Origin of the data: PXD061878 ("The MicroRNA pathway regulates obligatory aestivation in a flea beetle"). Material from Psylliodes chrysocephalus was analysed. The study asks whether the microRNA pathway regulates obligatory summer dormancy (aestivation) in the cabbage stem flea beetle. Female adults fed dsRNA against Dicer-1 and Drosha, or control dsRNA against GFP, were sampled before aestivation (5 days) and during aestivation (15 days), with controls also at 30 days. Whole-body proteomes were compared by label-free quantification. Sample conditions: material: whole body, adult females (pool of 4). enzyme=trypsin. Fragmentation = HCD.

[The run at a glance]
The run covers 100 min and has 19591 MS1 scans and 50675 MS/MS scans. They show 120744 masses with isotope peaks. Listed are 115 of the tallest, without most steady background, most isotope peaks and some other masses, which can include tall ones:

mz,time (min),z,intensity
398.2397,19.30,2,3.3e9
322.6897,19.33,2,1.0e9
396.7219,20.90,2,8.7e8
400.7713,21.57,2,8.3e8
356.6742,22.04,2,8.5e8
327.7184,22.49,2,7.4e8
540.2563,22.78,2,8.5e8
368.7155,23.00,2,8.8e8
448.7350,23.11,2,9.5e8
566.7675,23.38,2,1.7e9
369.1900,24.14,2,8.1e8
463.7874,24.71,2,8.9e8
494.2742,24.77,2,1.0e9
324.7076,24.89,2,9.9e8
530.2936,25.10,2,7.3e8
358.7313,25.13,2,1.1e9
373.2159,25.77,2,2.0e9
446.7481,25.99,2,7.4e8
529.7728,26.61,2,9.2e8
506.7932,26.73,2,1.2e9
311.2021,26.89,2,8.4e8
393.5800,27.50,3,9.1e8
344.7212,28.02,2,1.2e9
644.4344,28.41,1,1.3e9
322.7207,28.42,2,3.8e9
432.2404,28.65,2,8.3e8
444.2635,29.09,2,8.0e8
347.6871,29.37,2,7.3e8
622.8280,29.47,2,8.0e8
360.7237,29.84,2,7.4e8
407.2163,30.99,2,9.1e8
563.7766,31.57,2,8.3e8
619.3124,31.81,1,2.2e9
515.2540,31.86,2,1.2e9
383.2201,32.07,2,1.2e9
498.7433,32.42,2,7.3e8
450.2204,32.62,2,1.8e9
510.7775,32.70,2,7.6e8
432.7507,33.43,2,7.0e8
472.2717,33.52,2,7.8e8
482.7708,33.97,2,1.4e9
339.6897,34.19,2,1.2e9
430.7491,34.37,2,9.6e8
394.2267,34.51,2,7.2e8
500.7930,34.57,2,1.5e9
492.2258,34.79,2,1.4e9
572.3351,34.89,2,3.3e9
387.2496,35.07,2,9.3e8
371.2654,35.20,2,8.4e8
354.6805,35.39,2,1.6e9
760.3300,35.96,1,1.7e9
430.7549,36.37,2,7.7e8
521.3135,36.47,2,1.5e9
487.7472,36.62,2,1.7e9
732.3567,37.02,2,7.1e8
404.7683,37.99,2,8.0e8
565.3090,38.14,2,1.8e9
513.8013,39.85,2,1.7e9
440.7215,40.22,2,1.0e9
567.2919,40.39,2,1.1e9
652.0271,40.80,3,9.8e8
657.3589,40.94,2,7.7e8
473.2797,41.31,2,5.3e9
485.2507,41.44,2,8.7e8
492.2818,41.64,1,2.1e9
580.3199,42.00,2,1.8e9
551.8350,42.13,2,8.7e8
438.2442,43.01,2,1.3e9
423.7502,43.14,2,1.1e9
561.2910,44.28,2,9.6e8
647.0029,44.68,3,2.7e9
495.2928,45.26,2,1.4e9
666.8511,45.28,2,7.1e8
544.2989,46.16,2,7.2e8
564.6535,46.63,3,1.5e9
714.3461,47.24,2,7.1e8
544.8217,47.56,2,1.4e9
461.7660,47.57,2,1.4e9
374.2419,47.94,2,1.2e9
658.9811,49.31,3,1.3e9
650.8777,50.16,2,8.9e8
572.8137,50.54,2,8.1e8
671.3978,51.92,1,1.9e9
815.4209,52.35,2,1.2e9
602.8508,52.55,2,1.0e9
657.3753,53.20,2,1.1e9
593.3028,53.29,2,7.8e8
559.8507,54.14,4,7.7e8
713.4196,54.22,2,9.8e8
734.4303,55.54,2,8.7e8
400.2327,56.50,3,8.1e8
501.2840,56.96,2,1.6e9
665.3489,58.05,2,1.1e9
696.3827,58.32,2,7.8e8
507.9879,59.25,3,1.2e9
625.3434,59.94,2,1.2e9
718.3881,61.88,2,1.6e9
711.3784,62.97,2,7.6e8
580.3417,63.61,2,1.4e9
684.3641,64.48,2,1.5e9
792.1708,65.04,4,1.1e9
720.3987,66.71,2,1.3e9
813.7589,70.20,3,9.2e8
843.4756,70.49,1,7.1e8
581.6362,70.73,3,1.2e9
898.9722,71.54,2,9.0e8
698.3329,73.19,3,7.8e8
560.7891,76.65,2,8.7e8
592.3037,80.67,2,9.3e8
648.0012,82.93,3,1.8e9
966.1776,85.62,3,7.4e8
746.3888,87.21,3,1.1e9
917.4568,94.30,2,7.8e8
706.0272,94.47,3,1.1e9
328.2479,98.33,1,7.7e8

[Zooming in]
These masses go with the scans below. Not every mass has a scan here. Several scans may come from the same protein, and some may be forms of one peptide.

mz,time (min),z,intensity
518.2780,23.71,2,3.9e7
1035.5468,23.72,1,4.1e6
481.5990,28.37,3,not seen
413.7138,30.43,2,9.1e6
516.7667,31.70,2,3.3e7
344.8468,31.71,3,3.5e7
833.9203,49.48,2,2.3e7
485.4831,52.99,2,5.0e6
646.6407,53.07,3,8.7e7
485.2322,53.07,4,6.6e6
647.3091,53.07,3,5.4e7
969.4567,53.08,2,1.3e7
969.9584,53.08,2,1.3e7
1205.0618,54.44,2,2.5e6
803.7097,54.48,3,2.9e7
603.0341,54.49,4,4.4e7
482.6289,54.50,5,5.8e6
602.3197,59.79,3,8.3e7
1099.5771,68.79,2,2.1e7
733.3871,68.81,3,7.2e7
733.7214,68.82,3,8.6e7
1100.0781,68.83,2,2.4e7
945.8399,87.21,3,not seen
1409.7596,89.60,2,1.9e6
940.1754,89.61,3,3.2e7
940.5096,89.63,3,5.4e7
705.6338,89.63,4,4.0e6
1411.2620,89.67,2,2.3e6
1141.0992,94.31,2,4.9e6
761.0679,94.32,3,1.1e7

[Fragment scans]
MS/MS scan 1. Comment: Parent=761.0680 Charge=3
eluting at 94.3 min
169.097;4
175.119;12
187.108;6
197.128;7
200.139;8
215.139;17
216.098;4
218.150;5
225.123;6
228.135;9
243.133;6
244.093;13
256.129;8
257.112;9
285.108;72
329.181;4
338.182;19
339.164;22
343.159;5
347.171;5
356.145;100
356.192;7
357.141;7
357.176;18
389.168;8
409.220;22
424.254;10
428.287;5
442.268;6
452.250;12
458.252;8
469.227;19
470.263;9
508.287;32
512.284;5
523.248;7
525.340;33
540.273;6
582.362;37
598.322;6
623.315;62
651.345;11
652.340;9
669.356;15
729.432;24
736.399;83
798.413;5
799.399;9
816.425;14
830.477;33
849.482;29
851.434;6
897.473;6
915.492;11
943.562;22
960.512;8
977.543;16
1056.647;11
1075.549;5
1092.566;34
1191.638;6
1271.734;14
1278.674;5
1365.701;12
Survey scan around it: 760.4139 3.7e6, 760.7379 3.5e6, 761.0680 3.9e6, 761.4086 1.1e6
Fragment annotation:
169.10  internal VS-H2O
175.12  y1
187.11  internal VS
200.14  internal IN-CO
215.14  a2
216.10  internal DQ-CO
225.12  b2-H2O
228.14  internal IN
243.13  b2
244.09  internal DQ
329.18  a3
338.18  y2
339.16  b3-H2O
343.16  internal VDQ
347.17  internal QAF
356.19  internal NIQ
357.18  b3
389.17  internal SSVD
409.22  y3
442.27  a4
452.25  b4-H2O
470.26  b4
508.29  y4
598.32  b5
623.32  y5
651.35  b6-H2O
669.36  b6
736.40  y6
798.41  b7-H2O
799.40  b7-NH3
816.43  b7
849.48  y7
897.47  b8-H2O
915.49  b8
960.51  y8-NH3
977.54  y8
1075.55  y9-NH3
1092.57  y9
1191.64  y10
1278.67  y11
1365.70  y12
Candidate: EINIQAFVSSVDQLIDVAYR with an M+1 precursor, probability 0.99
Source protein: Vitellogenin (PSYICH_LOCUS4159, A0A9P0GA57)

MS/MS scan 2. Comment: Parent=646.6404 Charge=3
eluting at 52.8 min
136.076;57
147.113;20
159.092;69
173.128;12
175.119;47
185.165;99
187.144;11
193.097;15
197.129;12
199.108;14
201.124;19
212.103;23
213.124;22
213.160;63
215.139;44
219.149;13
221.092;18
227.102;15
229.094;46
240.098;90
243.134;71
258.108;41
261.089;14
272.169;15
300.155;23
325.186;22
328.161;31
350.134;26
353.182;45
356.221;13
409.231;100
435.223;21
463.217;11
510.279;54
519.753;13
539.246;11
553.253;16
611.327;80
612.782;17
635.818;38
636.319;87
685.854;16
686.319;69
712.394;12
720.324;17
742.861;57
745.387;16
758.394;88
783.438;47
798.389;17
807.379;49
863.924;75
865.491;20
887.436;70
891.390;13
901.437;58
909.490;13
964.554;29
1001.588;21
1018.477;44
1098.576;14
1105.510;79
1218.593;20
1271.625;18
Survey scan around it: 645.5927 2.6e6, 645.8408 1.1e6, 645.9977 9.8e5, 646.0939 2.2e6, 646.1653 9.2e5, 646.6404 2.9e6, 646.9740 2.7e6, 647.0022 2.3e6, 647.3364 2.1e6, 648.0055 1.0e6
Fragment annotation:
136.08  Imm-Y
175.12  y1
240.10  b2-H2O
258.11  b2
300.16  internal LEG
350.13  internal EGY
353.18  b3-H2O
409.23  y3
463.22  internal LEGY
510.28  y4
539.25  b5-H2O
611.33  y5
720.32  b6
758.39  y6
887.44  y7
1018.48  y8
1105.51  y9
1218.59  y10
Candidate: EQLEGYLSMEFTTPHR, probability 0.99
Source protein: Vitellogenin (PSYICH_LOCUS4159, A0A9P0GA57)

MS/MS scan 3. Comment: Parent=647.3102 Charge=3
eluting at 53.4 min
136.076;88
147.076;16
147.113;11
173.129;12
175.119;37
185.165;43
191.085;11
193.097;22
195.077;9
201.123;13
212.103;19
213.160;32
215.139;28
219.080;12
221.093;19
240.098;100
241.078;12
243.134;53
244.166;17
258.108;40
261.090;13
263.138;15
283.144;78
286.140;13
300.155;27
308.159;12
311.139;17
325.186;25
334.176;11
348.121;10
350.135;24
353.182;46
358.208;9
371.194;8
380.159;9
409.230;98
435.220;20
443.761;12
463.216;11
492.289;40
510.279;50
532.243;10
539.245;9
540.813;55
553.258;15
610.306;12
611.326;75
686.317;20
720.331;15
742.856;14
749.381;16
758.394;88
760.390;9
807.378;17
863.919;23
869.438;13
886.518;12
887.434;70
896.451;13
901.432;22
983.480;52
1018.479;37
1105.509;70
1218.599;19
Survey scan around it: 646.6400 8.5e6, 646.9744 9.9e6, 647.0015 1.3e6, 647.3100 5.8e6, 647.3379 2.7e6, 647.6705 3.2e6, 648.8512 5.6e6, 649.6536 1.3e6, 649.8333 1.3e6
Fragment annotation:
136.08  Imm-Y
173.13  internal LS-CO
175.12  y1
191.09  internal SM-CO
193.10  internal GY-CO
201.12  internal LS
215.14  internal LE-CO
219.08  internal SM
221.09  internal GY
240.10  b2-H2O
243.13  internal LE
258.11  b2
261.09  internal ME
300.16  internal LEG
334.18  internal GYL
348.12  internal SME
350.14  internal EGY
353.18  b3-H2O
371.19  b3
409.23  y3
435.22  y7-H2O²⁺
463.22  internal LEGY
510.28  y4
539.25  b5-H2O
553.26  y9²⁺
611.33  y5
758.39  y6
887.43  y7
1018.48  y8
1105.51  y9
1218.60  y10
Candidate: EQLEGYLSMEFTTPHR with an M+2 precursor, probability 0.99
Source protein: Vitellogenin (PSYICH_LOCUS4159, A0A9P0GA57)

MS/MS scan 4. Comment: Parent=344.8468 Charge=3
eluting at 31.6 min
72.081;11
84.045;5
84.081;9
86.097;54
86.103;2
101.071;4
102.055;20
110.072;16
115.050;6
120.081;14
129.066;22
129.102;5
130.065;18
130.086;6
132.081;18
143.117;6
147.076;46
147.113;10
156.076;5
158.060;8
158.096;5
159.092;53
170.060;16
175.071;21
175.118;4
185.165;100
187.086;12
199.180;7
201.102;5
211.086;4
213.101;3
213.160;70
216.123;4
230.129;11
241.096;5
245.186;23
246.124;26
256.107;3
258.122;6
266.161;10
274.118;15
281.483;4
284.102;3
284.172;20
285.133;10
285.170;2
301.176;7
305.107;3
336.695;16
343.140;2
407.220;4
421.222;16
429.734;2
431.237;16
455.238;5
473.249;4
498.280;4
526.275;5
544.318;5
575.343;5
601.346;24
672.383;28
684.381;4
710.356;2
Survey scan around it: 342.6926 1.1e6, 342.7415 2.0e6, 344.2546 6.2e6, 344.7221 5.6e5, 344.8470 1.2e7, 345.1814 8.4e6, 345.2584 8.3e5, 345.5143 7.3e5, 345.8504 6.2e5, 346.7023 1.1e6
Fragment annotation:
84.08  Imm-K-NH3
86.10  Imm-L/I
101.07  internal AG-CO
110.07  Imm-H
120.08  Imm-F
129.07  internal AG
129.10  y1-H2O
130.09  y1-NH3
147.08  a2
147.11  y1
159.09  Imm-W
175.07  b2
216.12  y3²⁺
230.13  internal WA-CO
246.12  internal SW-CO
256.11  internal SW-H2O
258.12  internal WA
266.16  y2-H2O
274.12  internal SW
284.17  y2
285.13  internal FH
301.18  y5²⁺
336.70  y6²⁺
343.14  b3-H2O
421.22  y7-NH3²⁺
429.73  y7²⁺
431.24  y3
455.24  internal GLFH
473.25  y8²⁺
544.32  y4
601.35  y5
672.38  y6
Candidate: SSWAGLFHK, probability 0.99
Source protein: Vitellogenin (PSYICH_LOCUS4159, A0A9P0GA57)

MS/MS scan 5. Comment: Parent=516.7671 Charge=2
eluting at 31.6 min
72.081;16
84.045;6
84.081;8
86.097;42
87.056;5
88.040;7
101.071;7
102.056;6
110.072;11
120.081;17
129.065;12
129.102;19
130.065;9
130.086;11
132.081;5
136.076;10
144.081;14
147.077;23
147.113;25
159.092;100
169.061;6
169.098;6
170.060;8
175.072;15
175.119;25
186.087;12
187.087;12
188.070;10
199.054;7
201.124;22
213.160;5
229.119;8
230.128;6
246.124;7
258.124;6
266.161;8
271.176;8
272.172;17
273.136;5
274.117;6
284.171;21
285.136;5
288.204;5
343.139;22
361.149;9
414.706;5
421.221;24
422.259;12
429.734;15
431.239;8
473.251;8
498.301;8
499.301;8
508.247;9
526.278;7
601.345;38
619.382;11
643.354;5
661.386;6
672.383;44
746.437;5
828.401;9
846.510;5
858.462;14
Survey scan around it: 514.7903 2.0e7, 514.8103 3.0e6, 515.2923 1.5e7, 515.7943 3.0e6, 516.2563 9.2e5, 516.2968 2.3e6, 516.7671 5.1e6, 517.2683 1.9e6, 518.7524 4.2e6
Same neutral mass as scan 4, in a different charge state and at about the same time. Shared peaks include scan 4's b2, y1, y2, y3, y5, y6, y7²⁺ and y8²⁺.
Fragment annotation:
84.08  Imm-K-NH3
86.10  Imm-L/I
101.07  internal AG-CO
110.07  Imm-H
120.08  Imm-F
129.07  internal AG
129.10  y1-H2O
130.09  y1-NH3
147.08  a2
147.11  y1
159.09  Imm-W
175.07  b2
230.13  internal WA-CO
246.12  internal SW-CO
258.12  internal WA
266.16  y2-H2O
274.12  internal SW
284.17  y2
285.14  internal FH
343.14  b3-H2O
361.15  b3
421.22  y7-NH3²⁺
429.73  y7²⁺
431.24  y3
473.25  y8²⁺
601.35  y5
672.38  y6
858.46  y7
Candidate: SSWAGLFHK, probability 0.99
Source protein: Vitellogenin (PSYICH_LOCUS4159, A0A9P0GA57)

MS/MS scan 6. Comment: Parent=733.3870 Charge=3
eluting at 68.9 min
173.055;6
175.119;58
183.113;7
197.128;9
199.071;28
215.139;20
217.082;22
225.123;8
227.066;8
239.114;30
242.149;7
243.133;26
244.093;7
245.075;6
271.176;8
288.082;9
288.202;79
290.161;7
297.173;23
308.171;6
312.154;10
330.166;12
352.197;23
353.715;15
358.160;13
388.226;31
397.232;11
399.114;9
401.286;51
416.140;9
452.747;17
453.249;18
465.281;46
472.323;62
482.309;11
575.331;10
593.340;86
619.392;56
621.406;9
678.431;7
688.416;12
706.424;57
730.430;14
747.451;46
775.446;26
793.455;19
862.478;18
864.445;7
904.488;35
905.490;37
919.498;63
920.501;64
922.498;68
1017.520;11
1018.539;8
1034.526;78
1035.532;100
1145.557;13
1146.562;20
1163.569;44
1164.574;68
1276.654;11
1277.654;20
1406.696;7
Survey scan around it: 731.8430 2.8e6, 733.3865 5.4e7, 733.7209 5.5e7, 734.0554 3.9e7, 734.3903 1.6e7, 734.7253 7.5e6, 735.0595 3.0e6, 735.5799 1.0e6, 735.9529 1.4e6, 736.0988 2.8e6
Fragment annotation:
173.06  internal DG
175.12  y1
197.13  internal TI-H2O
199.07  internal SE-H2O
215.14  internal TI
217.08  internal SE
225.12  internal EL-H2O
227.07  internal ED-H2O
239.11  b2
242.15  internal LQ
243.13  internal EL
244.09  internal DQ
245.08  internal ED
271.18  y2-NH3
288.08  internal DGD
288.20  y2
297.17  b5²⁺
312.15  internal LSE-H2O
330.17  internal LSE
352.20  b3
353.72  b6²⁺
358.16  internal LED
388.23  b7-H2O²⁺
397.23  b7²⁺
401.29  y3
416.14  internal DGDQ
452.75  b8-H2O²⁺
453.25  b8-H2O²⁺ M+1
465.28  b4
472.32  y4
575.33  b5-H2O
593.34  b5
619.39  y5
678.43  a6
688.42  b6-H2O
706.42  b6
730.43  y6-NH3
747.45  y6
775.45  b7-H2O
793.46  b7
862.48  y7
904.49  b8-H2O
905.49  b8-H2O M+1
919.50  y8
920.50  y8 M+1
922.50  b8
1034.53  y9
1035.53  y9 M+1
1145.56  y10-H2O
1163.57  y10
1276.65  y11
Candidate: HTILQLSELEDGDQFAIIR, probability 0.99
Source protein: Vitellogenin (PSYICH_LOCUS4159, A0A9P0GA57)

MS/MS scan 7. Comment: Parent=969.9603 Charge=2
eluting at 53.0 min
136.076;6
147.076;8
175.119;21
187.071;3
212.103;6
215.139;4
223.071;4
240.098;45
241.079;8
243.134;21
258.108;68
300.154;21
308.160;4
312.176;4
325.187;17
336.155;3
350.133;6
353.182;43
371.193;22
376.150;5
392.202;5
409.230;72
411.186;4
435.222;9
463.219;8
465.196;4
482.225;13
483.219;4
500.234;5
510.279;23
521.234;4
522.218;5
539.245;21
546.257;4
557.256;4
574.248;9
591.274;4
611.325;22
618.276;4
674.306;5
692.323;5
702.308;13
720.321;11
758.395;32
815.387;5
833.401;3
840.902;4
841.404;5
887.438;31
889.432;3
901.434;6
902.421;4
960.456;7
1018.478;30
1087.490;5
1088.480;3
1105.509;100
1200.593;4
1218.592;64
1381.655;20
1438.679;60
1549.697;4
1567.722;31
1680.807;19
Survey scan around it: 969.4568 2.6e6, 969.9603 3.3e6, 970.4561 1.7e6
Fragment annotation:
136.08  Imm-Y
175.12  y1
187.07  internal EG
215.14  internal LE-CO
240.10  b2-H2O
241.08  b2-NH3
243.13  internal LE
258.11  b2
300.15  internal LEG
312.18  y2
350.13  internal EGY
353.18  b3-H2O
371.19  b3
392.20  y3-NH3
409.23  y3
463.22  internal LEGY
482.23  b4-H2O
500.23  b4
510.28  y4
539.25  b5-H2O
557.26  b5
611.33  y5
692.32  a6
702.31  b6-H2O
720.32  b6
758.40  y6
815.39  b7-H2O
833.40  b7
840.90  y14²⁺
841.40  y14²⁺ M+1
887.44  y7
902.42  b8-H2O
960.46  p-H2O²⁺
1018.48  y8
1087.49  y9-H2O
1088.48  y9-NH3
1105.51  y9
1200.59  y10-H2O
1218.59  y10
1381.66  y11
1438.68  y12
1549.70  y13-H2O
1567.72  y13
1680.81  y14
Candidate: EQLEGYLSMEFTTPHR with an M+1 precursor, probability 0.99
Source protein: Vitellogenin (PSYICH_LOCUS4159, A0A9P0GA57)

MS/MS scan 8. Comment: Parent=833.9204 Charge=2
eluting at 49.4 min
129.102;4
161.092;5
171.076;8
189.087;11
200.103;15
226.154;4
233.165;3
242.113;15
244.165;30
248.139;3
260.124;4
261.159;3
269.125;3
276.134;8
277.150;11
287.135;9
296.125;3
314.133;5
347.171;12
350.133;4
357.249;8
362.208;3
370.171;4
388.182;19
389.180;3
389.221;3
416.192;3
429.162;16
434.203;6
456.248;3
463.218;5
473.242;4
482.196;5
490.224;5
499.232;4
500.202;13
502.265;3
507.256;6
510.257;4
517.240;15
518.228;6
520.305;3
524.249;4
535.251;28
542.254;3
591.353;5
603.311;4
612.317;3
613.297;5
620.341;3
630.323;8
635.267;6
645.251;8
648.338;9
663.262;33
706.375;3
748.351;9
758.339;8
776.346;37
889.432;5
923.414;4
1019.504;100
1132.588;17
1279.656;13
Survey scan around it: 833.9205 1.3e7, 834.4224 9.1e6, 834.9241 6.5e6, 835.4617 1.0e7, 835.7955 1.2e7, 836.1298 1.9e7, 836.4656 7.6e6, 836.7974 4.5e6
Fragment annotation:
129.10  y1-H2O
161.09  a2
171.08  b2-H2O
189.09  b2
200.10  internal AQ
226.15  y2-H2O
233.17  internal FI-CO
242.11  b3-H2O
244.17  y2
248.14  internal QF-CO
260.12  b3
261.16  internal FI
269.13  internal SAQ-H2O
276.13  internal QF
287.14  internal SAQ
296.13  internal PSE-H2O
314.13  internal PSE
347.17  internal AQF
350.13  internal DAY
357.25  y3
370.17  b4-H2O
388.18  b4
389.22  internal QFI
429.16  internal PSED
434.20  internal SAQF
463.22  internal DAYI
507.26  a5
510.26  y9²⁺
517.24  b5-H2O
518.23  b5-NH3
535.25  b5
591.35  y5
620.34  a6
630.32  b6-H2O
648.34  b6
663.26  internal PSEDAY
706.38  y6
1019.50  y9
1132.59  y10
1279.66  y11
Candidate: TSAQFIPSEDAYIPK, probability 0.99
Source protein: Vitellogenin (PSYICH_LOCUS4159, A0A9P0GA57)

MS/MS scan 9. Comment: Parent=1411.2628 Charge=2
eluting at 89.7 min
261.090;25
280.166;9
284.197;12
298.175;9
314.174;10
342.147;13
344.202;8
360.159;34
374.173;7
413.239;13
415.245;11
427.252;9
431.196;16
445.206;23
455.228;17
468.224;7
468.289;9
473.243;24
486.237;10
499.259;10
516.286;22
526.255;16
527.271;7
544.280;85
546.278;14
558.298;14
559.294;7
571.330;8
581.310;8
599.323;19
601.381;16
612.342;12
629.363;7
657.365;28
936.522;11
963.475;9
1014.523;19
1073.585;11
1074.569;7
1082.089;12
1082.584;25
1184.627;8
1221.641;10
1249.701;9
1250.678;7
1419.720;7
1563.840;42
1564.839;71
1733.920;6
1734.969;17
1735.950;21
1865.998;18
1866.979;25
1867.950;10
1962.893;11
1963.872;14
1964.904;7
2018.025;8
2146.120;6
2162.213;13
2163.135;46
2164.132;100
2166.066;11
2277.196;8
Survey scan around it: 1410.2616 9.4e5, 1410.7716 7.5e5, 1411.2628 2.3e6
Fragment annotation:
261.09  b2
280.17  internal PTV-H2O
284.20  internal VLA
298.18  internal PTV
342.15  b3-H2O
344.20  internal MVL
360.16  b3
455.23  b4-H2O
473.24  b4
486.24  internal PTVMG
516.29  a5
544.28  b5
599.32  internal PTVMGI
657.37  b6
936.52  y8
1014.52  b18-H2O²⁺
1073.59  y9
1563.84  y13
1564.84  y13 M+1
Candidate: EMVLALPTVMGIPFVFHYATPMLIK with an M+3 precursor, probability 0.90
Source protein: Vitellogenin (PSYICH_LOCUS4159, A0A9P0GA57)

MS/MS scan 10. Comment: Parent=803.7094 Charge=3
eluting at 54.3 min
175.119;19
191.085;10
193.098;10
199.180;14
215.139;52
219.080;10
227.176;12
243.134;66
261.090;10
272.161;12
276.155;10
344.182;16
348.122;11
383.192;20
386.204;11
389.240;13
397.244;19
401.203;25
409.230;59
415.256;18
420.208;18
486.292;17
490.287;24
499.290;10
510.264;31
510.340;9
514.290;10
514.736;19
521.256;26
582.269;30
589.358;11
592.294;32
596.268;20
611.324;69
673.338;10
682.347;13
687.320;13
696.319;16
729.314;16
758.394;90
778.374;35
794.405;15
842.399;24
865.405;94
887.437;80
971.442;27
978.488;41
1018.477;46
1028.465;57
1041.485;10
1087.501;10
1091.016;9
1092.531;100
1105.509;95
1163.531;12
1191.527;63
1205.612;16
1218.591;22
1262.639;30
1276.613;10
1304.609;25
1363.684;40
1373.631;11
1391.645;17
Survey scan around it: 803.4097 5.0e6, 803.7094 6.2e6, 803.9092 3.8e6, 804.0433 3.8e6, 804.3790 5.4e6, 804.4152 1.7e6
Relative to scan 2, this peptide measures about 471.21 Da heavier. The peaks in common include that scan's y1, y3, y5, y6, y7, y8, y9 and y10. Moved by the same mass: that scan's b2 to 729.31 (b6 here), b6 to 1191.53 (b10 here).
Fragment annotation:
175.12  y1
191.09  internal SM-CO
215.14  internal LE-CO
219.08  internal SM
243.13  internal LE
261.09  internal ME
348.12  internal SME
409.23  y3
514.74  b9²⁺
596.27  b10²⁺
611.32  y5
687.32  b12-H2O²⁺
696.32  b12²⁺
729.31  b6
758.39  y6
842.40  b7
887.44  y7
971.44  b8
1018.48  y8
1028.47  b9
1087.50  y9-H2O
1105.51  y9
1163.53  a10
1191.53  b10
1218.59  y10
1276.61  a11
1304.61  b11
1373.63  b12-H2O
1391.65  b12
Candidate: ADEREQLEGYLSMEFTTPHR, probability 0.99
Source protein: Vitellogenin (PSYICH_LOCUS4159, A0A9P0GA57)

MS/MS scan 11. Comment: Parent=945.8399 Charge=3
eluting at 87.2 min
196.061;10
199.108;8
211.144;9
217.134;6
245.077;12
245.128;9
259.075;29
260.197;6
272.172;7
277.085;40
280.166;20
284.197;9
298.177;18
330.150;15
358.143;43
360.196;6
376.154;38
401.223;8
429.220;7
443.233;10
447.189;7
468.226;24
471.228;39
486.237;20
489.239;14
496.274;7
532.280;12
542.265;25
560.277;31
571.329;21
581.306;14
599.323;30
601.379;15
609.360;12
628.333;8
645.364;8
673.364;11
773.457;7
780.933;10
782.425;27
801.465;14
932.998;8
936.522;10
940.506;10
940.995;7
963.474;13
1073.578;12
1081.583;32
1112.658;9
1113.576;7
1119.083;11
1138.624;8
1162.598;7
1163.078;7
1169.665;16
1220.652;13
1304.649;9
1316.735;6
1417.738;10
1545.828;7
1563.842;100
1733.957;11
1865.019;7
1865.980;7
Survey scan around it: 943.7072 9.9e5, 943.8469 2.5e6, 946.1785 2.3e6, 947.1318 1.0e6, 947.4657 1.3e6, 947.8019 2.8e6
Fragment annotation:
199.11  internal PT
211.14  internal LP
217.13  internal PF-CO
245.13  internal PF
259.08  b2-H2O
260.20  y2
277.09  b2
280.17  internal PTV-H2O
284.20  internal VLA
298.18  internal PTV
330.15  internal TPM
358.14  b3-H2O
360.20  internal M(ox)VL
376.15  b3
401.22  internal VMGI
429.22  internal PTVM
443.23  internal TPML
471.23  b4-H2O
486.24  internal PTVMG
489.24  b4
496.27  b5-CH4SO
532.28  a5
542.27  b5-H2O
560.28  b5
599.32  internal PTVMGI
601.38  y5
609.36  b6-CH4SO
645.36  a6
673.36  b6
773.46  y7
782.43  y13²⁺
933.00  y16²⁺
936.52  y8
941.00  b17-H2O²⁺
1073.58  y9
1081.58  y19²⁺
1220.65  y10
1545.83  y13-H2O
1563.84  y13
1733.96  y15
Candidate: EM(ox)VLALPTVMGIPFVFHYATPMLIK with an M+1 precursor, probability 0.99
Source protein: Vitellogenin (PSYICH_LOCUS4159, A0A9P0GA57)

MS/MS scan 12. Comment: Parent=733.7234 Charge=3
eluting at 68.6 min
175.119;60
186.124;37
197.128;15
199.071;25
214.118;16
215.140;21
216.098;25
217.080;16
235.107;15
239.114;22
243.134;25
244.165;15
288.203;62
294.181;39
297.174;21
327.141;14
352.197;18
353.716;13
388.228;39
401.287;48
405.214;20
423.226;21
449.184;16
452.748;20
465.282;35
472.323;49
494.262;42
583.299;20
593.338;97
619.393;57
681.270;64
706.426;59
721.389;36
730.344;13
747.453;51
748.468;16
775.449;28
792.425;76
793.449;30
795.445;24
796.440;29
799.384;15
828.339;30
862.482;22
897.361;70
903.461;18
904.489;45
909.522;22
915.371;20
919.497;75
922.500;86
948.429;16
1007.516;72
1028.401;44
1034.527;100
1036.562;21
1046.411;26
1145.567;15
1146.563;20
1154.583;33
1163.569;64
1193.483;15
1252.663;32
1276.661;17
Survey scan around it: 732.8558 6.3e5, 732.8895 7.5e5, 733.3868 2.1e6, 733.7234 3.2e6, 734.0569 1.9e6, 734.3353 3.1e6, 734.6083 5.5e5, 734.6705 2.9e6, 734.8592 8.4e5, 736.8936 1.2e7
Fragment annotation:
175.12  y1
197.13  internal TI-H2O
199.07  internal SE-H2O
215.14  internal TI
217.08  internal SE
239.11  b2
243.13  internal EL
288.20  y2
297.17  b5²⁺
352.20  b3
353.72  b6²⁺
388.23  b7-H2O²⁺
401.29  y3
423.23  y7-NH3²⁺
452.75  b8-H2O²⁺
465.28  b4
472.32  y4
593.34  b5
619.39  y5
706.43  b6
747.45  y6
775.45  b7-H2O
793.45  b7
862.48  y7
904.49  b8-H2O
919.50  y8
922.50  b8
1034.53  y9
1145.57  y10-H2O
1146.56  y10-H2O M+1
1163.57  y10
1276.66  y11
Candidate: HTILQLSELEDGDQFAIIR with an M+1 precursor, probability 0.99
Source protein: Vitellogenin (PSYICH_LOCUS4159, A0A9P0GA57)

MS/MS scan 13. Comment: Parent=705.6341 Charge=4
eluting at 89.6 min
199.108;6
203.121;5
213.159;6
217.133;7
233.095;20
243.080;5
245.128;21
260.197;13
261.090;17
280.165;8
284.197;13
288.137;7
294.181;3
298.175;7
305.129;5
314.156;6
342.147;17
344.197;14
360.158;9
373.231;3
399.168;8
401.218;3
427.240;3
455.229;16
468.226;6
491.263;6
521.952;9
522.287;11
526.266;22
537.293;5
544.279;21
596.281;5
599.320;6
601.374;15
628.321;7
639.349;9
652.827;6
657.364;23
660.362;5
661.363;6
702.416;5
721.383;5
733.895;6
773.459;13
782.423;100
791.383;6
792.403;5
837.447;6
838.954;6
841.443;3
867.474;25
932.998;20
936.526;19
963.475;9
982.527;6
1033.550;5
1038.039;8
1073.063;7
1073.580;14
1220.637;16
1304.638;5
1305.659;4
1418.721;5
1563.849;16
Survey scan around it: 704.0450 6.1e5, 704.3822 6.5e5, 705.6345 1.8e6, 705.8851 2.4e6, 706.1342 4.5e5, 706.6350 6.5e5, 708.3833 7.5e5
Fragment annotation:
199.11  internal PT
213.16  internal VL
217.13  internal PF-CO
233.10  a2
243.08  b2-H2O
245.13  internal PF
260.20  y2
261.09  b2
280.17  internal PTV-H2O
284.20  internal VLA
288.14  internal VMG
298.18  internal PTV
342.15  b3-H2O
344.20  internal PFV
360.16  b3
401.22  internal VMGI
455.23  b4-H2O
491.26  internal PFVF
521.95  y13³⁺
522.29  y13³⁺ M+1
526.27  b5-H2O
537.29  y9²⁺
544.28  b5
599.32  internal PTVMGI
601.37  y5
628.32  internal PFVFH
639.35  b6-H2O
657.36  b6
660.36  y11²⁺
702.42  y6
721.38  y19³⁺
733.90  y12²⁺
773.46  y7
782.42  y13²⁺
791.38  internal PFVFHY
837.45  b8-H2O
867.47  y15²⁺
933.00  y16²⁺
936.53  y8
982.53  y17²⁺
1073.06  y19-NH3²⁺
1073.58  y9
1220.64  y10
1563.85  y13
Candidate: EMVLALPTVMGIPFVFHYATPMLIK with an M+1 precursor, probability 0.99
Source protein: Vitellogenin (PSYICH_LOCUS4159, A0A9P0GA57)

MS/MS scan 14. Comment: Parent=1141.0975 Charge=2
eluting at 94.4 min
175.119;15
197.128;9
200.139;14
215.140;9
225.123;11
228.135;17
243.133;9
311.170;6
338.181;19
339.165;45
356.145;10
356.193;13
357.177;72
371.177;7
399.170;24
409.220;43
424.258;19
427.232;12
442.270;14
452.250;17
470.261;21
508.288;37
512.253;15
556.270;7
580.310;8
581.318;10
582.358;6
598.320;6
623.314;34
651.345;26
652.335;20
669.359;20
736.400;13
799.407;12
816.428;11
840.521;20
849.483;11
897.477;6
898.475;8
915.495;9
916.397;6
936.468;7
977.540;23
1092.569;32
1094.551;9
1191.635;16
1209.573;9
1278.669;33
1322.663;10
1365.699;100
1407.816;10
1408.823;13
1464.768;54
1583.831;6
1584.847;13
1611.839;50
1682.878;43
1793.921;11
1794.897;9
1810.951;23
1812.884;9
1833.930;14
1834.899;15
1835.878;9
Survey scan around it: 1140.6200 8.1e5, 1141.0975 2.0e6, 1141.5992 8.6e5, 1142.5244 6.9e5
Fragment annotation:
175.12  y1
200.14  internal IN-CO
215.14  a2
225.12  b2-H2O
228.14  internal IN
243.13  b2
338.18  y2
339.17  b3-H2O
356.19  internal NIQ
357.18  b3
409.22  y3
427.23  internal NIQA
452.25  b4-H2O
470.26  b4
508.29  y4
580.31  b5-H2O
581.32  b5-H2O M+1
598.32  b5
623.31  y5
651.35  b6-H2O
652.34  b6-NH3
669.36  b6
736.40  y6
799.41  b7-NH3
816.43  b7
849.48  y7
897.48  b8-H2O
898.48  b8-NH3
915.50  b8
977.54  y8
1092.57  y9
1191.64  y10
1278.67  y11
1365.70  y12
1464.77  y13
1611.84  y14
1682.88  y15
1793.92  y16-NH3
Candidate: EINIQAFVSSVDQLIDVAYR with an M+1 precursor, probability 0.99
Source protein: Vitellogenin (PSYICH_LOCUS4159, A0A9P0GA57)

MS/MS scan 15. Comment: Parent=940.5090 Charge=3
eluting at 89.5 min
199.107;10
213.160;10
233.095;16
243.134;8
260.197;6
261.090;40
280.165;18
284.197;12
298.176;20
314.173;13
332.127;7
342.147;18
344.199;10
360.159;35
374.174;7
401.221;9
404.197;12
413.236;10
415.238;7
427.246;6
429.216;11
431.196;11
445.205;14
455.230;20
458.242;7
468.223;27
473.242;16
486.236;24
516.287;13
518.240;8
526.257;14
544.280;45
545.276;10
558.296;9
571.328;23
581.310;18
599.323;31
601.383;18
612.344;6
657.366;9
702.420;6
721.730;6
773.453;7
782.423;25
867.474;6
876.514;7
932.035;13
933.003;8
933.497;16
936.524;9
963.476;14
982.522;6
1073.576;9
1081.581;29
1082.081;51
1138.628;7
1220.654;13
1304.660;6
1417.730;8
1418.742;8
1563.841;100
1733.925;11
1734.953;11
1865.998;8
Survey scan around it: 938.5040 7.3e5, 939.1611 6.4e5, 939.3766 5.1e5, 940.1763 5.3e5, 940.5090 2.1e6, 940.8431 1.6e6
Fragment annotation:
199.11  internal PT
213.16  internal VL
233.10  a2
260.20  y2
261.09  b2
280.17  internal PTV-H2O
284.20  internal VLA
298.18  internal PTV
342.15  b3-H2O
344.20  internal MVL
360.16  b3
401.22  internal VMGI
415.24  internal MVLA
429.22  internal PTVM
455.23  b4-H2O
473.24  b4
486.24  internal PTVMG
516.29  a5
544.28  b5
599.32  internal PTVMGI
601.38  y5
657.37  b6
702.42  y6
773.45  y7
782.42  y13²⁺
867.47  y15²⁺
933.00  y16²⁺
933.50  y16²⁺ M+1
936.52  y8
982.52  y17²⁺
1073.58  y9
1081.58  y19²⁺
1082.08  y19²⁺ M+1
1220.65  y10
1563.84  y13
1733.93  y15
Candidate: EMVLALPTVMGIPFVFHYATPMLIK with an M+1 precursor, probability 0.99
Source protein: Vitellogenin (PSYICH_LOCUS4159, A0A9P0GA57)

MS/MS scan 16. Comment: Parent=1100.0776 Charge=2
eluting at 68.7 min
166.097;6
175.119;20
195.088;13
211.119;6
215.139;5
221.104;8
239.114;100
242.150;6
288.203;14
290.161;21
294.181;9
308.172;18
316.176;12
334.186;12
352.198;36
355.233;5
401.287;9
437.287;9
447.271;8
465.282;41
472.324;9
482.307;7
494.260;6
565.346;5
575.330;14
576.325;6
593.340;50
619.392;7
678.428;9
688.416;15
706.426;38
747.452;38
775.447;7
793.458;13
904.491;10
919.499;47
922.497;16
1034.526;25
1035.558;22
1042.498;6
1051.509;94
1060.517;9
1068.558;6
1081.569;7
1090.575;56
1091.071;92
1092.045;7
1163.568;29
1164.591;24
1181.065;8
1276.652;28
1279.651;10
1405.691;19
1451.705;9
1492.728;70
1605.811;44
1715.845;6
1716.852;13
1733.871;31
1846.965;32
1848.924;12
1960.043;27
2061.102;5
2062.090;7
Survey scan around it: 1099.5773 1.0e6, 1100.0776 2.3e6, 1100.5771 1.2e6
Fragment annotation:
175.12  y1
211.12  a2
215.14  internal TI
221.10  b2-H2O
239.11  b2
242.15  internal LQ
288.20  y2
334.19  b3-H2O
352.20  b3
355.23  internal ILQ
401.29  y3
437.29  a4
447.27  b4-H2O
465.28  b4
472.32  y4
565.35  a5
575.33  b5-H2O
593.34  b5
619.39  y5
678.43  a6
688.42  b6-H2O
706.43  b6
747.45  y6
775.45  b7-H2O
793.46  b7
904.49  b8-H2O
919.50  y8
922.50  b8
1034.53  y9
1090.58  p-H2O²⁺
1091.07  p-NH3²⁺
1163.57  y10
1276.65  y11
1279.65  b11
1405.69  y12
1451.71  b13
1492.73  y13
1605.81  y14
1715.85  y15-H2O
1716.85  y15-NH3
1733.87  y15
1846.97  y16
1960.04  y17
2061.10  y18
2062.09  y18 M+1
Candidate: HTILQLSELEDGDQFAIIR with an M+1 precursor, probability 0.99
Source protein: Vitellogenin (PSYICH_LOCUS4159, A0A9P0GA57)

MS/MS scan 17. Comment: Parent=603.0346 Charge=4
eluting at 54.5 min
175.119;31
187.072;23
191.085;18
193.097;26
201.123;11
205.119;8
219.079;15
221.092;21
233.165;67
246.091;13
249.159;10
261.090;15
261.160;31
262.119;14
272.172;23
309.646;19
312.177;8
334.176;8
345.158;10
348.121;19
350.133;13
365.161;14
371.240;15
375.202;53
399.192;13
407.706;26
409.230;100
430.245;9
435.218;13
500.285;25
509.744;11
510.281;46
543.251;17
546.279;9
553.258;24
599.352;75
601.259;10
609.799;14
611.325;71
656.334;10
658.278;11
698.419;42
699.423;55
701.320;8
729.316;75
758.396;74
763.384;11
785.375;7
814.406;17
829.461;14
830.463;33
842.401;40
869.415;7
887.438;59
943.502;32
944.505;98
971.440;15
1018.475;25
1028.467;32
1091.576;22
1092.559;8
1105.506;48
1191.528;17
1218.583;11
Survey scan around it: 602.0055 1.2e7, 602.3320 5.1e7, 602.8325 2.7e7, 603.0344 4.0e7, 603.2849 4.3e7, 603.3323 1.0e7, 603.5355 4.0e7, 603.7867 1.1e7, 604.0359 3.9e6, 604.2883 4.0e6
Same neutral mass as scan 10, in a different charge state and at about the same time. Recurring here: scan 10's y1, y3, y5, y6, y7, y8, y9 and y10.
Fragment annotation:
175.12  y1
187.07  b2
191.09  internal SM-CO
193.10  internal GY-CO
201.12  internal LS
205.12  y3²⁺
219.08  internal SM
221.09  internal GY
261.09  internal ME
312.18  y2
334.18  internal GYL
348.12  internal SME
350.13  internal EGY
365.16  b6²⁺
409.23  y3
435.22  y7-H2O²⁺
509.74  y8²⁺
510.28  y4
543.25  internal EREQ
553.26  y9²⁺
601.26  b5
609.80  y10²⁺
611.33  y5
701.32  a6
729.32  b6
758.40  y6
814.41  a7
842.40  b7
869.42  y7-H2O
887.44  y7
971.44  b8
1018.48  y8
1028.47  b9
1105.51  y9
1191.53  b10
1218.58  y10
Candidate: ADEREQLEGYLSMEFTTPHR, probability 0.99
Source protein: Vitellogenin (PSYICH_LOCUS4159, A0A9P0GA57)
Likely also present: IFNMVVEVPR/2 at m/z 602.33, with b2 261.16, y2 272.17, y3 371.24, b3 375.20, y4 500.29, y5 599.35, y6 698.42, y7 829.46, y8 943.50

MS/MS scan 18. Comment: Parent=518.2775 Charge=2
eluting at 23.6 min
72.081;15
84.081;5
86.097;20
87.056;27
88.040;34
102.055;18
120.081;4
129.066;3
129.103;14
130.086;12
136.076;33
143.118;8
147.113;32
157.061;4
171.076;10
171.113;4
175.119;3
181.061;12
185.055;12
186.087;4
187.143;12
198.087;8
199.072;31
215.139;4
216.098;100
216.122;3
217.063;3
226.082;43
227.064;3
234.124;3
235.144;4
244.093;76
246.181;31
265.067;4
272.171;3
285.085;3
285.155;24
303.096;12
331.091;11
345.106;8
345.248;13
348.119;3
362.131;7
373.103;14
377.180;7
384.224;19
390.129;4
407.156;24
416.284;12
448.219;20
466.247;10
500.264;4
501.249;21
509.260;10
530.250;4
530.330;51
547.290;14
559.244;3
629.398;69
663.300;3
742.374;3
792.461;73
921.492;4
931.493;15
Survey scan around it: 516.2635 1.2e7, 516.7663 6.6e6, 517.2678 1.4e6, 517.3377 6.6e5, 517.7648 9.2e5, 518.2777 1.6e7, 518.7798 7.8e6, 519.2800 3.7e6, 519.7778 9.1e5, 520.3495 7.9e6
Fragment annotation:
72.08  Imm-V
84.08  Imm-K-NH3
87.06  a1
102.06  Imm-E
129.10  y1-H2O
130.09  y1-NH3
136.08  Imm-Y
143.12  internal AV-CO
147.11  y1
171.11  internal AV
186.09  internal NA
216.10  a2
226.08  b2-H2O
227.06  b2-NH3
244.09  b2
246.18  y2
285.16  internal VNA
345.25  y3
377.18  internal YVN
384.22  internal VNAV
390.13  b3-NH3
407.16  b3
416.28  y4
448.22  internal YVNA
530.33  y5
629.40  y6
792.46  y7
Candidate: NEYVNAVVK, probability 0.99
Source protein: Vitellogenin (PSYICH_LOCUS4159, A0A9P0GA57)

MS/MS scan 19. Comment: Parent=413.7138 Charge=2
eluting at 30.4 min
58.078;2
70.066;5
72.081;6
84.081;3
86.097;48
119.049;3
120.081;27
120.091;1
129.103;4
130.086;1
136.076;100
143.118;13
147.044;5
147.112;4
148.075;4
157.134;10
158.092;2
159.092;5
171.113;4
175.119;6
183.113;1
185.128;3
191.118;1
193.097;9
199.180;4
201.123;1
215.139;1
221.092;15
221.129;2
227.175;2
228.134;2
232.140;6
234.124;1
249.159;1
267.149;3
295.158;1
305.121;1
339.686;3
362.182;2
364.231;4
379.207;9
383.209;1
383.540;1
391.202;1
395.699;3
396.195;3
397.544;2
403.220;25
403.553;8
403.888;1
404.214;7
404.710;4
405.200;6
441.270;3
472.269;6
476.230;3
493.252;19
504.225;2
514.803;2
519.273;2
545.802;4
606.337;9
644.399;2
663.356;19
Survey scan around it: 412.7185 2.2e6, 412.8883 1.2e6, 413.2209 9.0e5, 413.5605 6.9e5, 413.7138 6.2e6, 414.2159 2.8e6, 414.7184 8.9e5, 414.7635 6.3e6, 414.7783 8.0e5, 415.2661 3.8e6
Fragment annotation:
86.10  Imm-L/I
120.08  Imm-F
136.08  Imm-Y
143.12  internal GL-CO
158.09  y1-NH3
171.11  internal GL
175.12  y1
193.10  a2
221.09  b2
228.13  internal LN
232.14  y2
295.16  y5-NH3²⁺
362.18  y3-NH3
379.21  y3
404.71  p-H2O²⁺
405.20  p-NH3²⁺
476.23  y4-NH3
493.25  y4
606.34  y5
663.36  y6
Candidate: YGLNFGR, probability 0.99
Source protein: Vitellogenin (PSYICH_LOCUS4159, A0A9P0GA57)

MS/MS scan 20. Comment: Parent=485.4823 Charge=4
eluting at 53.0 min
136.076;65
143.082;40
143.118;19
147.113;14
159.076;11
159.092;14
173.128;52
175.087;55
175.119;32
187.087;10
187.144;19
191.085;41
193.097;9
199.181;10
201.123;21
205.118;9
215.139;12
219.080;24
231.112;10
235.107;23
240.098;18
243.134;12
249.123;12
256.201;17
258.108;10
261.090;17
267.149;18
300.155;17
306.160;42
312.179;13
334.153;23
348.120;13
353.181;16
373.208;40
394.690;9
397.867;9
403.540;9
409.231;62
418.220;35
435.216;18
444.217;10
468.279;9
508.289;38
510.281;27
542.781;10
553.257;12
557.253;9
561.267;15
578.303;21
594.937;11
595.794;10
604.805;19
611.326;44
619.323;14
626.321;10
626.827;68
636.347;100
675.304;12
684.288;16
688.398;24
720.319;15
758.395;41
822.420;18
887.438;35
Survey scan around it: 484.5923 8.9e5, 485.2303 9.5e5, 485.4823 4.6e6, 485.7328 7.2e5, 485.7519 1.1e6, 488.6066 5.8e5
Fragment annotation:
136.08  Imm-Y
175.12  y1
205.12  y3²⁺
240.10  b2-H2O
258.11  b2
300.16  internal LEG
312.18  y2
348.12  internal SME
353.18  b3-H2O
409.23  y3
435.22  y7-H2O²⁺
444.22  y7²⁺
510.28  y4
553.26  y9²⁺
557.25  b5
611.33  y5
720.32  b6
758.40  y6
887.44  y7
Candidate: EQLEGYLSMEFTTPHR with an M+1 precursor, probability 0.99
Source protein: Vitellogenin (PSYICH_LOCUS4159, A0A9P0GA57)

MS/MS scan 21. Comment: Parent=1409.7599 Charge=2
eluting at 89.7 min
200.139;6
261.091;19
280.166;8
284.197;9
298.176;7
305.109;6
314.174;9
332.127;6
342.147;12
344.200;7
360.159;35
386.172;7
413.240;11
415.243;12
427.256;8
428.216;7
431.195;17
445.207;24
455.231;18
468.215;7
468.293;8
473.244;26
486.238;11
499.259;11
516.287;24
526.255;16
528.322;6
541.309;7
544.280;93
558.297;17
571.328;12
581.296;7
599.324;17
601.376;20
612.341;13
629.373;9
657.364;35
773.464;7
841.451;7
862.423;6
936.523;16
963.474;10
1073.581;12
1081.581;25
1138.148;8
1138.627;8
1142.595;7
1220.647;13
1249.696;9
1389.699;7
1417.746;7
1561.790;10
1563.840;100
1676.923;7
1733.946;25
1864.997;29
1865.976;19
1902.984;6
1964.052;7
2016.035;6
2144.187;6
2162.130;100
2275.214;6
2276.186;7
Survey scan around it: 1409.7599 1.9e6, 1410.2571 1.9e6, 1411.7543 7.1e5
Fragment annotation:
261.09  b2
280.17  internal PTV-H2O
284.20  internal VLA
298.18  internal PTV
342.15  b3-H2O
344.20  internal MVL
360.16  b3
455.23  b4-H2O
473.24  b4
486.24  internal PTVMG
516.29  a5
544.28  b5
599.32  internal PTVMGI
601.38  y5
629.37  a6
657.36  b6
773.46  y7
936.52  y8
1073.58  y9
1081.58  y19²⁺
1142.60  b11
1220.65  y10
1563.84  y13
1676.92  y14
1733.95  y15
1865.00  y16
1964.05  y17
Candidate: EMVLALPTVMGIPFVFHYATPMLIK, probability 0.99
Source protein: Vitellogenin (PSYICH_LOCUS4159, A0A9P0GA57)

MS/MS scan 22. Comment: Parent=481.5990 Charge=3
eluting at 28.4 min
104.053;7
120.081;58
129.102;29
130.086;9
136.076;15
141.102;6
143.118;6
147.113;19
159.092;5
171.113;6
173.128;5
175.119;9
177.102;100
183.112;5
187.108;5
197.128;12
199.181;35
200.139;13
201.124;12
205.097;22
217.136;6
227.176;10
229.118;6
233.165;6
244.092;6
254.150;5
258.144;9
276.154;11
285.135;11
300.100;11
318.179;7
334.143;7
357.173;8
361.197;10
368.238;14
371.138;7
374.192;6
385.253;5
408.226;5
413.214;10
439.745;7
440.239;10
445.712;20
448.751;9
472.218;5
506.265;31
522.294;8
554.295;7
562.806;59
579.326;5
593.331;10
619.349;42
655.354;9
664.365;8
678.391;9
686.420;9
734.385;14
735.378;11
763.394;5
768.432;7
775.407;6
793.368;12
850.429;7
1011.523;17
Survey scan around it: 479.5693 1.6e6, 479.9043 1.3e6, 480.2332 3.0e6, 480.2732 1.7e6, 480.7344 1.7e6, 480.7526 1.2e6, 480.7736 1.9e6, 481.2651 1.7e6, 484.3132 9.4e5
Fragment annotation:
120.08  Imm-F
129.10  y1-H2O
130.09  y1-NH3
147.11  y1
177.10  a2
199.18  internal II-CO
201.12  internal ID-CO
205.10  b2
227.18  internal II
229.12  internal ID
244.09  internal DQ
258.14  y2-H2O
276.15  y2
318.18  b3
413.21  y3
439.75  y7-H2O²⁺
440.24  y7-NH3²⁺
448.75  y7²⁺
506.27  y8²⁺
554.30  y9-NH3²⁺
562.81  y9²⁺
619.35  y10²⁺
655.35  y5
768.43  y6
1011.52  y8
Candidate: GFIIDQLNKHEK with an M+1 precursor, probability 0.99
Source protein: Vitellogenin (PSYICH_LOCUS4159, A0A9P0GA57)

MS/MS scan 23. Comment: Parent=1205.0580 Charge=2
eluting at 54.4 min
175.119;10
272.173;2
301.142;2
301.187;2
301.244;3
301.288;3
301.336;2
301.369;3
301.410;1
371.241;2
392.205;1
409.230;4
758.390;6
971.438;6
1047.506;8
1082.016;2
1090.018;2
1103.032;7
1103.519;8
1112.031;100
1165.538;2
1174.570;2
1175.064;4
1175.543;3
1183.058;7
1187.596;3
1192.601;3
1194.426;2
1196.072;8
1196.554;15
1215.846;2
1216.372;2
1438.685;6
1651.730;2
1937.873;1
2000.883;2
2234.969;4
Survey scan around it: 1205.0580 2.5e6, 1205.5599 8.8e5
Same neutral mass as scan 10, in a different charge state and at about the same time. The peaks in common include scan 10's b8, y1, y3 and y6.
Fragment annotation:
175.12  y1
392.21  y3-NH3
409.23  y3
758.39  y6
971.44  b8
1047.51  y17²⁺
1103.03  y18-H2O²⁺
1103.52  y18-NH3²⁺
1112.03  y18²⁺
1196.07  p-H2O²⁺
1196.55  p-NH3²⁺
1438.69  y12
1651.73  b14
1937.87  y16
2000.88  b17
2234.97  b19
Candidate: ADEREQLEGYLSMEFTTPHR, probability 0.90
Source protein: Vitellogenin (PSYICH_LOCUS4159, A0A9P0GA57)

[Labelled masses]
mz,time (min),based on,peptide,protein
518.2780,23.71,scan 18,NEYVNAVVK,Vitellogenin (A0A9P0GA57)
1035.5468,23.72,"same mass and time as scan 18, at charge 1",NEYVNAVVK,Vitellogenin (A0A9P0GA57)
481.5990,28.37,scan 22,GFIIDQLNKHEK with an M+1 precursor,Vitellogenin (A0A9P0GA57)
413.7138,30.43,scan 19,YGLNFGR,Vitellogenin (A0A9P0GA57)
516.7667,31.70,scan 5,SSWAGLFHK,Vitellogenin (A0A9P0GA57)
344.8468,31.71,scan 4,SSWAGLFHK,Vitellogenin (A0A9P0GA57)
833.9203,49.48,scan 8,TSAQFIPSEDAYIPK,Vitellogenin (A0A9P0GA57)
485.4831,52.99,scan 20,EQLEGYLSMEFTTPHR with an M+1 precursor,Vitellogenin (A0A9P0GA57)
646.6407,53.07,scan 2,EQLEGYLSMEFTTPHR,Vitellogenin (A0A9P0GA57)
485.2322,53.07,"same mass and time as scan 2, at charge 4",EQLEGYLSMEFTTPHR,Vitellogenin (A0A9P0GA57)
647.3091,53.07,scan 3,EQLEGYLSMEFTTPHR with an M+2 precursor,Vitellogenin (A0A9P0GA57)
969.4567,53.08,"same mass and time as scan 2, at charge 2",EQLEGYLSMEFTTPHR,Vitellogenin (A0A9P0GA57)
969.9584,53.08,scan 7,EQLEGYLSMEFTTPHR with an M+1 precursor,Vitellogenin (A0A9P0GA57)
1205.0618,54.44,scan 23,ADEREQLEGYLSMEFTTPHR,Vitellogenin (A0A9P0GA57)
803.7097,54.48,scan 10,ADEREQLEGYLSMEFTTPHR,Vitellogenin (A0A9P0GA57)
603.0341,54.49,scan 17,ADEREQLEGYLSMEFTTPHR,Vitellogenin (A0A9P0GA57)
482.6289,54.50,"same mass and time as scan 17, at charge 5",ADEREQLEGYLSMEFTTPHR,Vitellogenin (A0A9P0GA57)
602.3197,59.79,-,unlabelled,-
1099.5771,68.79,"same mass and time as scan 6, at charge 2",HTILQLSELEDGDQFAIIR,Vitellogenin (A0A9P0GA57)
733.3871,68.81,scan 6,HTILQLSELEDGDQFAIIR,Vitellogenin (A0A9P0GA57)
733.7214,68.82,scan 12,HTILQLSELEDGDQFAIIR with an M+1 precursor,Vitellogenin (A0A9P0GA57)
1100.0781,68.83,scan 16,HTILQLSELEDGDQFAIIR with an M+1 precursor,Vitellogenin (A0A9P0GA57)
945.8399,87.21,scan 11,EM(ox)VLALPTVMGIPFVFHYATPMLIK with an M+1 precursor,Vitellogenin (A0A9P0GA57)
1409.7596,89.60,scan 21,EMVLALPTVMGIPFVFHYATPMLIK,Vitellogenin (A0A9P0GA57)
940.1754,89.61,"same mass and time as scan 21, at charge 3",EMVLALPTVMGIPFVFHYATPMLIK,Vitellogenin (A0A9P0GA57)
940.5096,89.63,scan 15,EMVLALPTVMGIPFVFHYATPMLIK with an M+1 precursor,Vitellogenin (A0A9P0GA57)
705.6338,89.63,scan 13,EMVLALPTVMGIPFVFHYATPMLIK with an M+1 precursor,Vitellogenin (A0A9P0GA57)
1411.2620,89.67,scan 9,EMVLALPTVMGIPFVFHYATPMLIK with an M+3 precursor,Vitellogenin (A0A9P0GA57)
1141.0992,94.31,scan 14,EINIQAFVSSVDQLIDVAYR with an M+1 precursor,Vitellogenin (A0A9P0GA57)
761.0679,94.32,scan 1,EINIQAFVSSVDQLIDVAYR with an M+1 precursor,Vitellogenin (A0A9P0GA57)

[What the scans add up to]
- Scans 1, 2, 3, 4, 5, 6, 7, 8, 9, 10, 11, 12, 13, 14, 15, 16, 17, 18, 19, 20, 21, 22 and 23: 10 peptides of Vitellogenin (PSYICH_LOCUS4159, A0A9P0GA57). These scans cover residues 721-748, 763-769, 774-800, 808-836, 873-892 and 931-955 of its 1802 residues.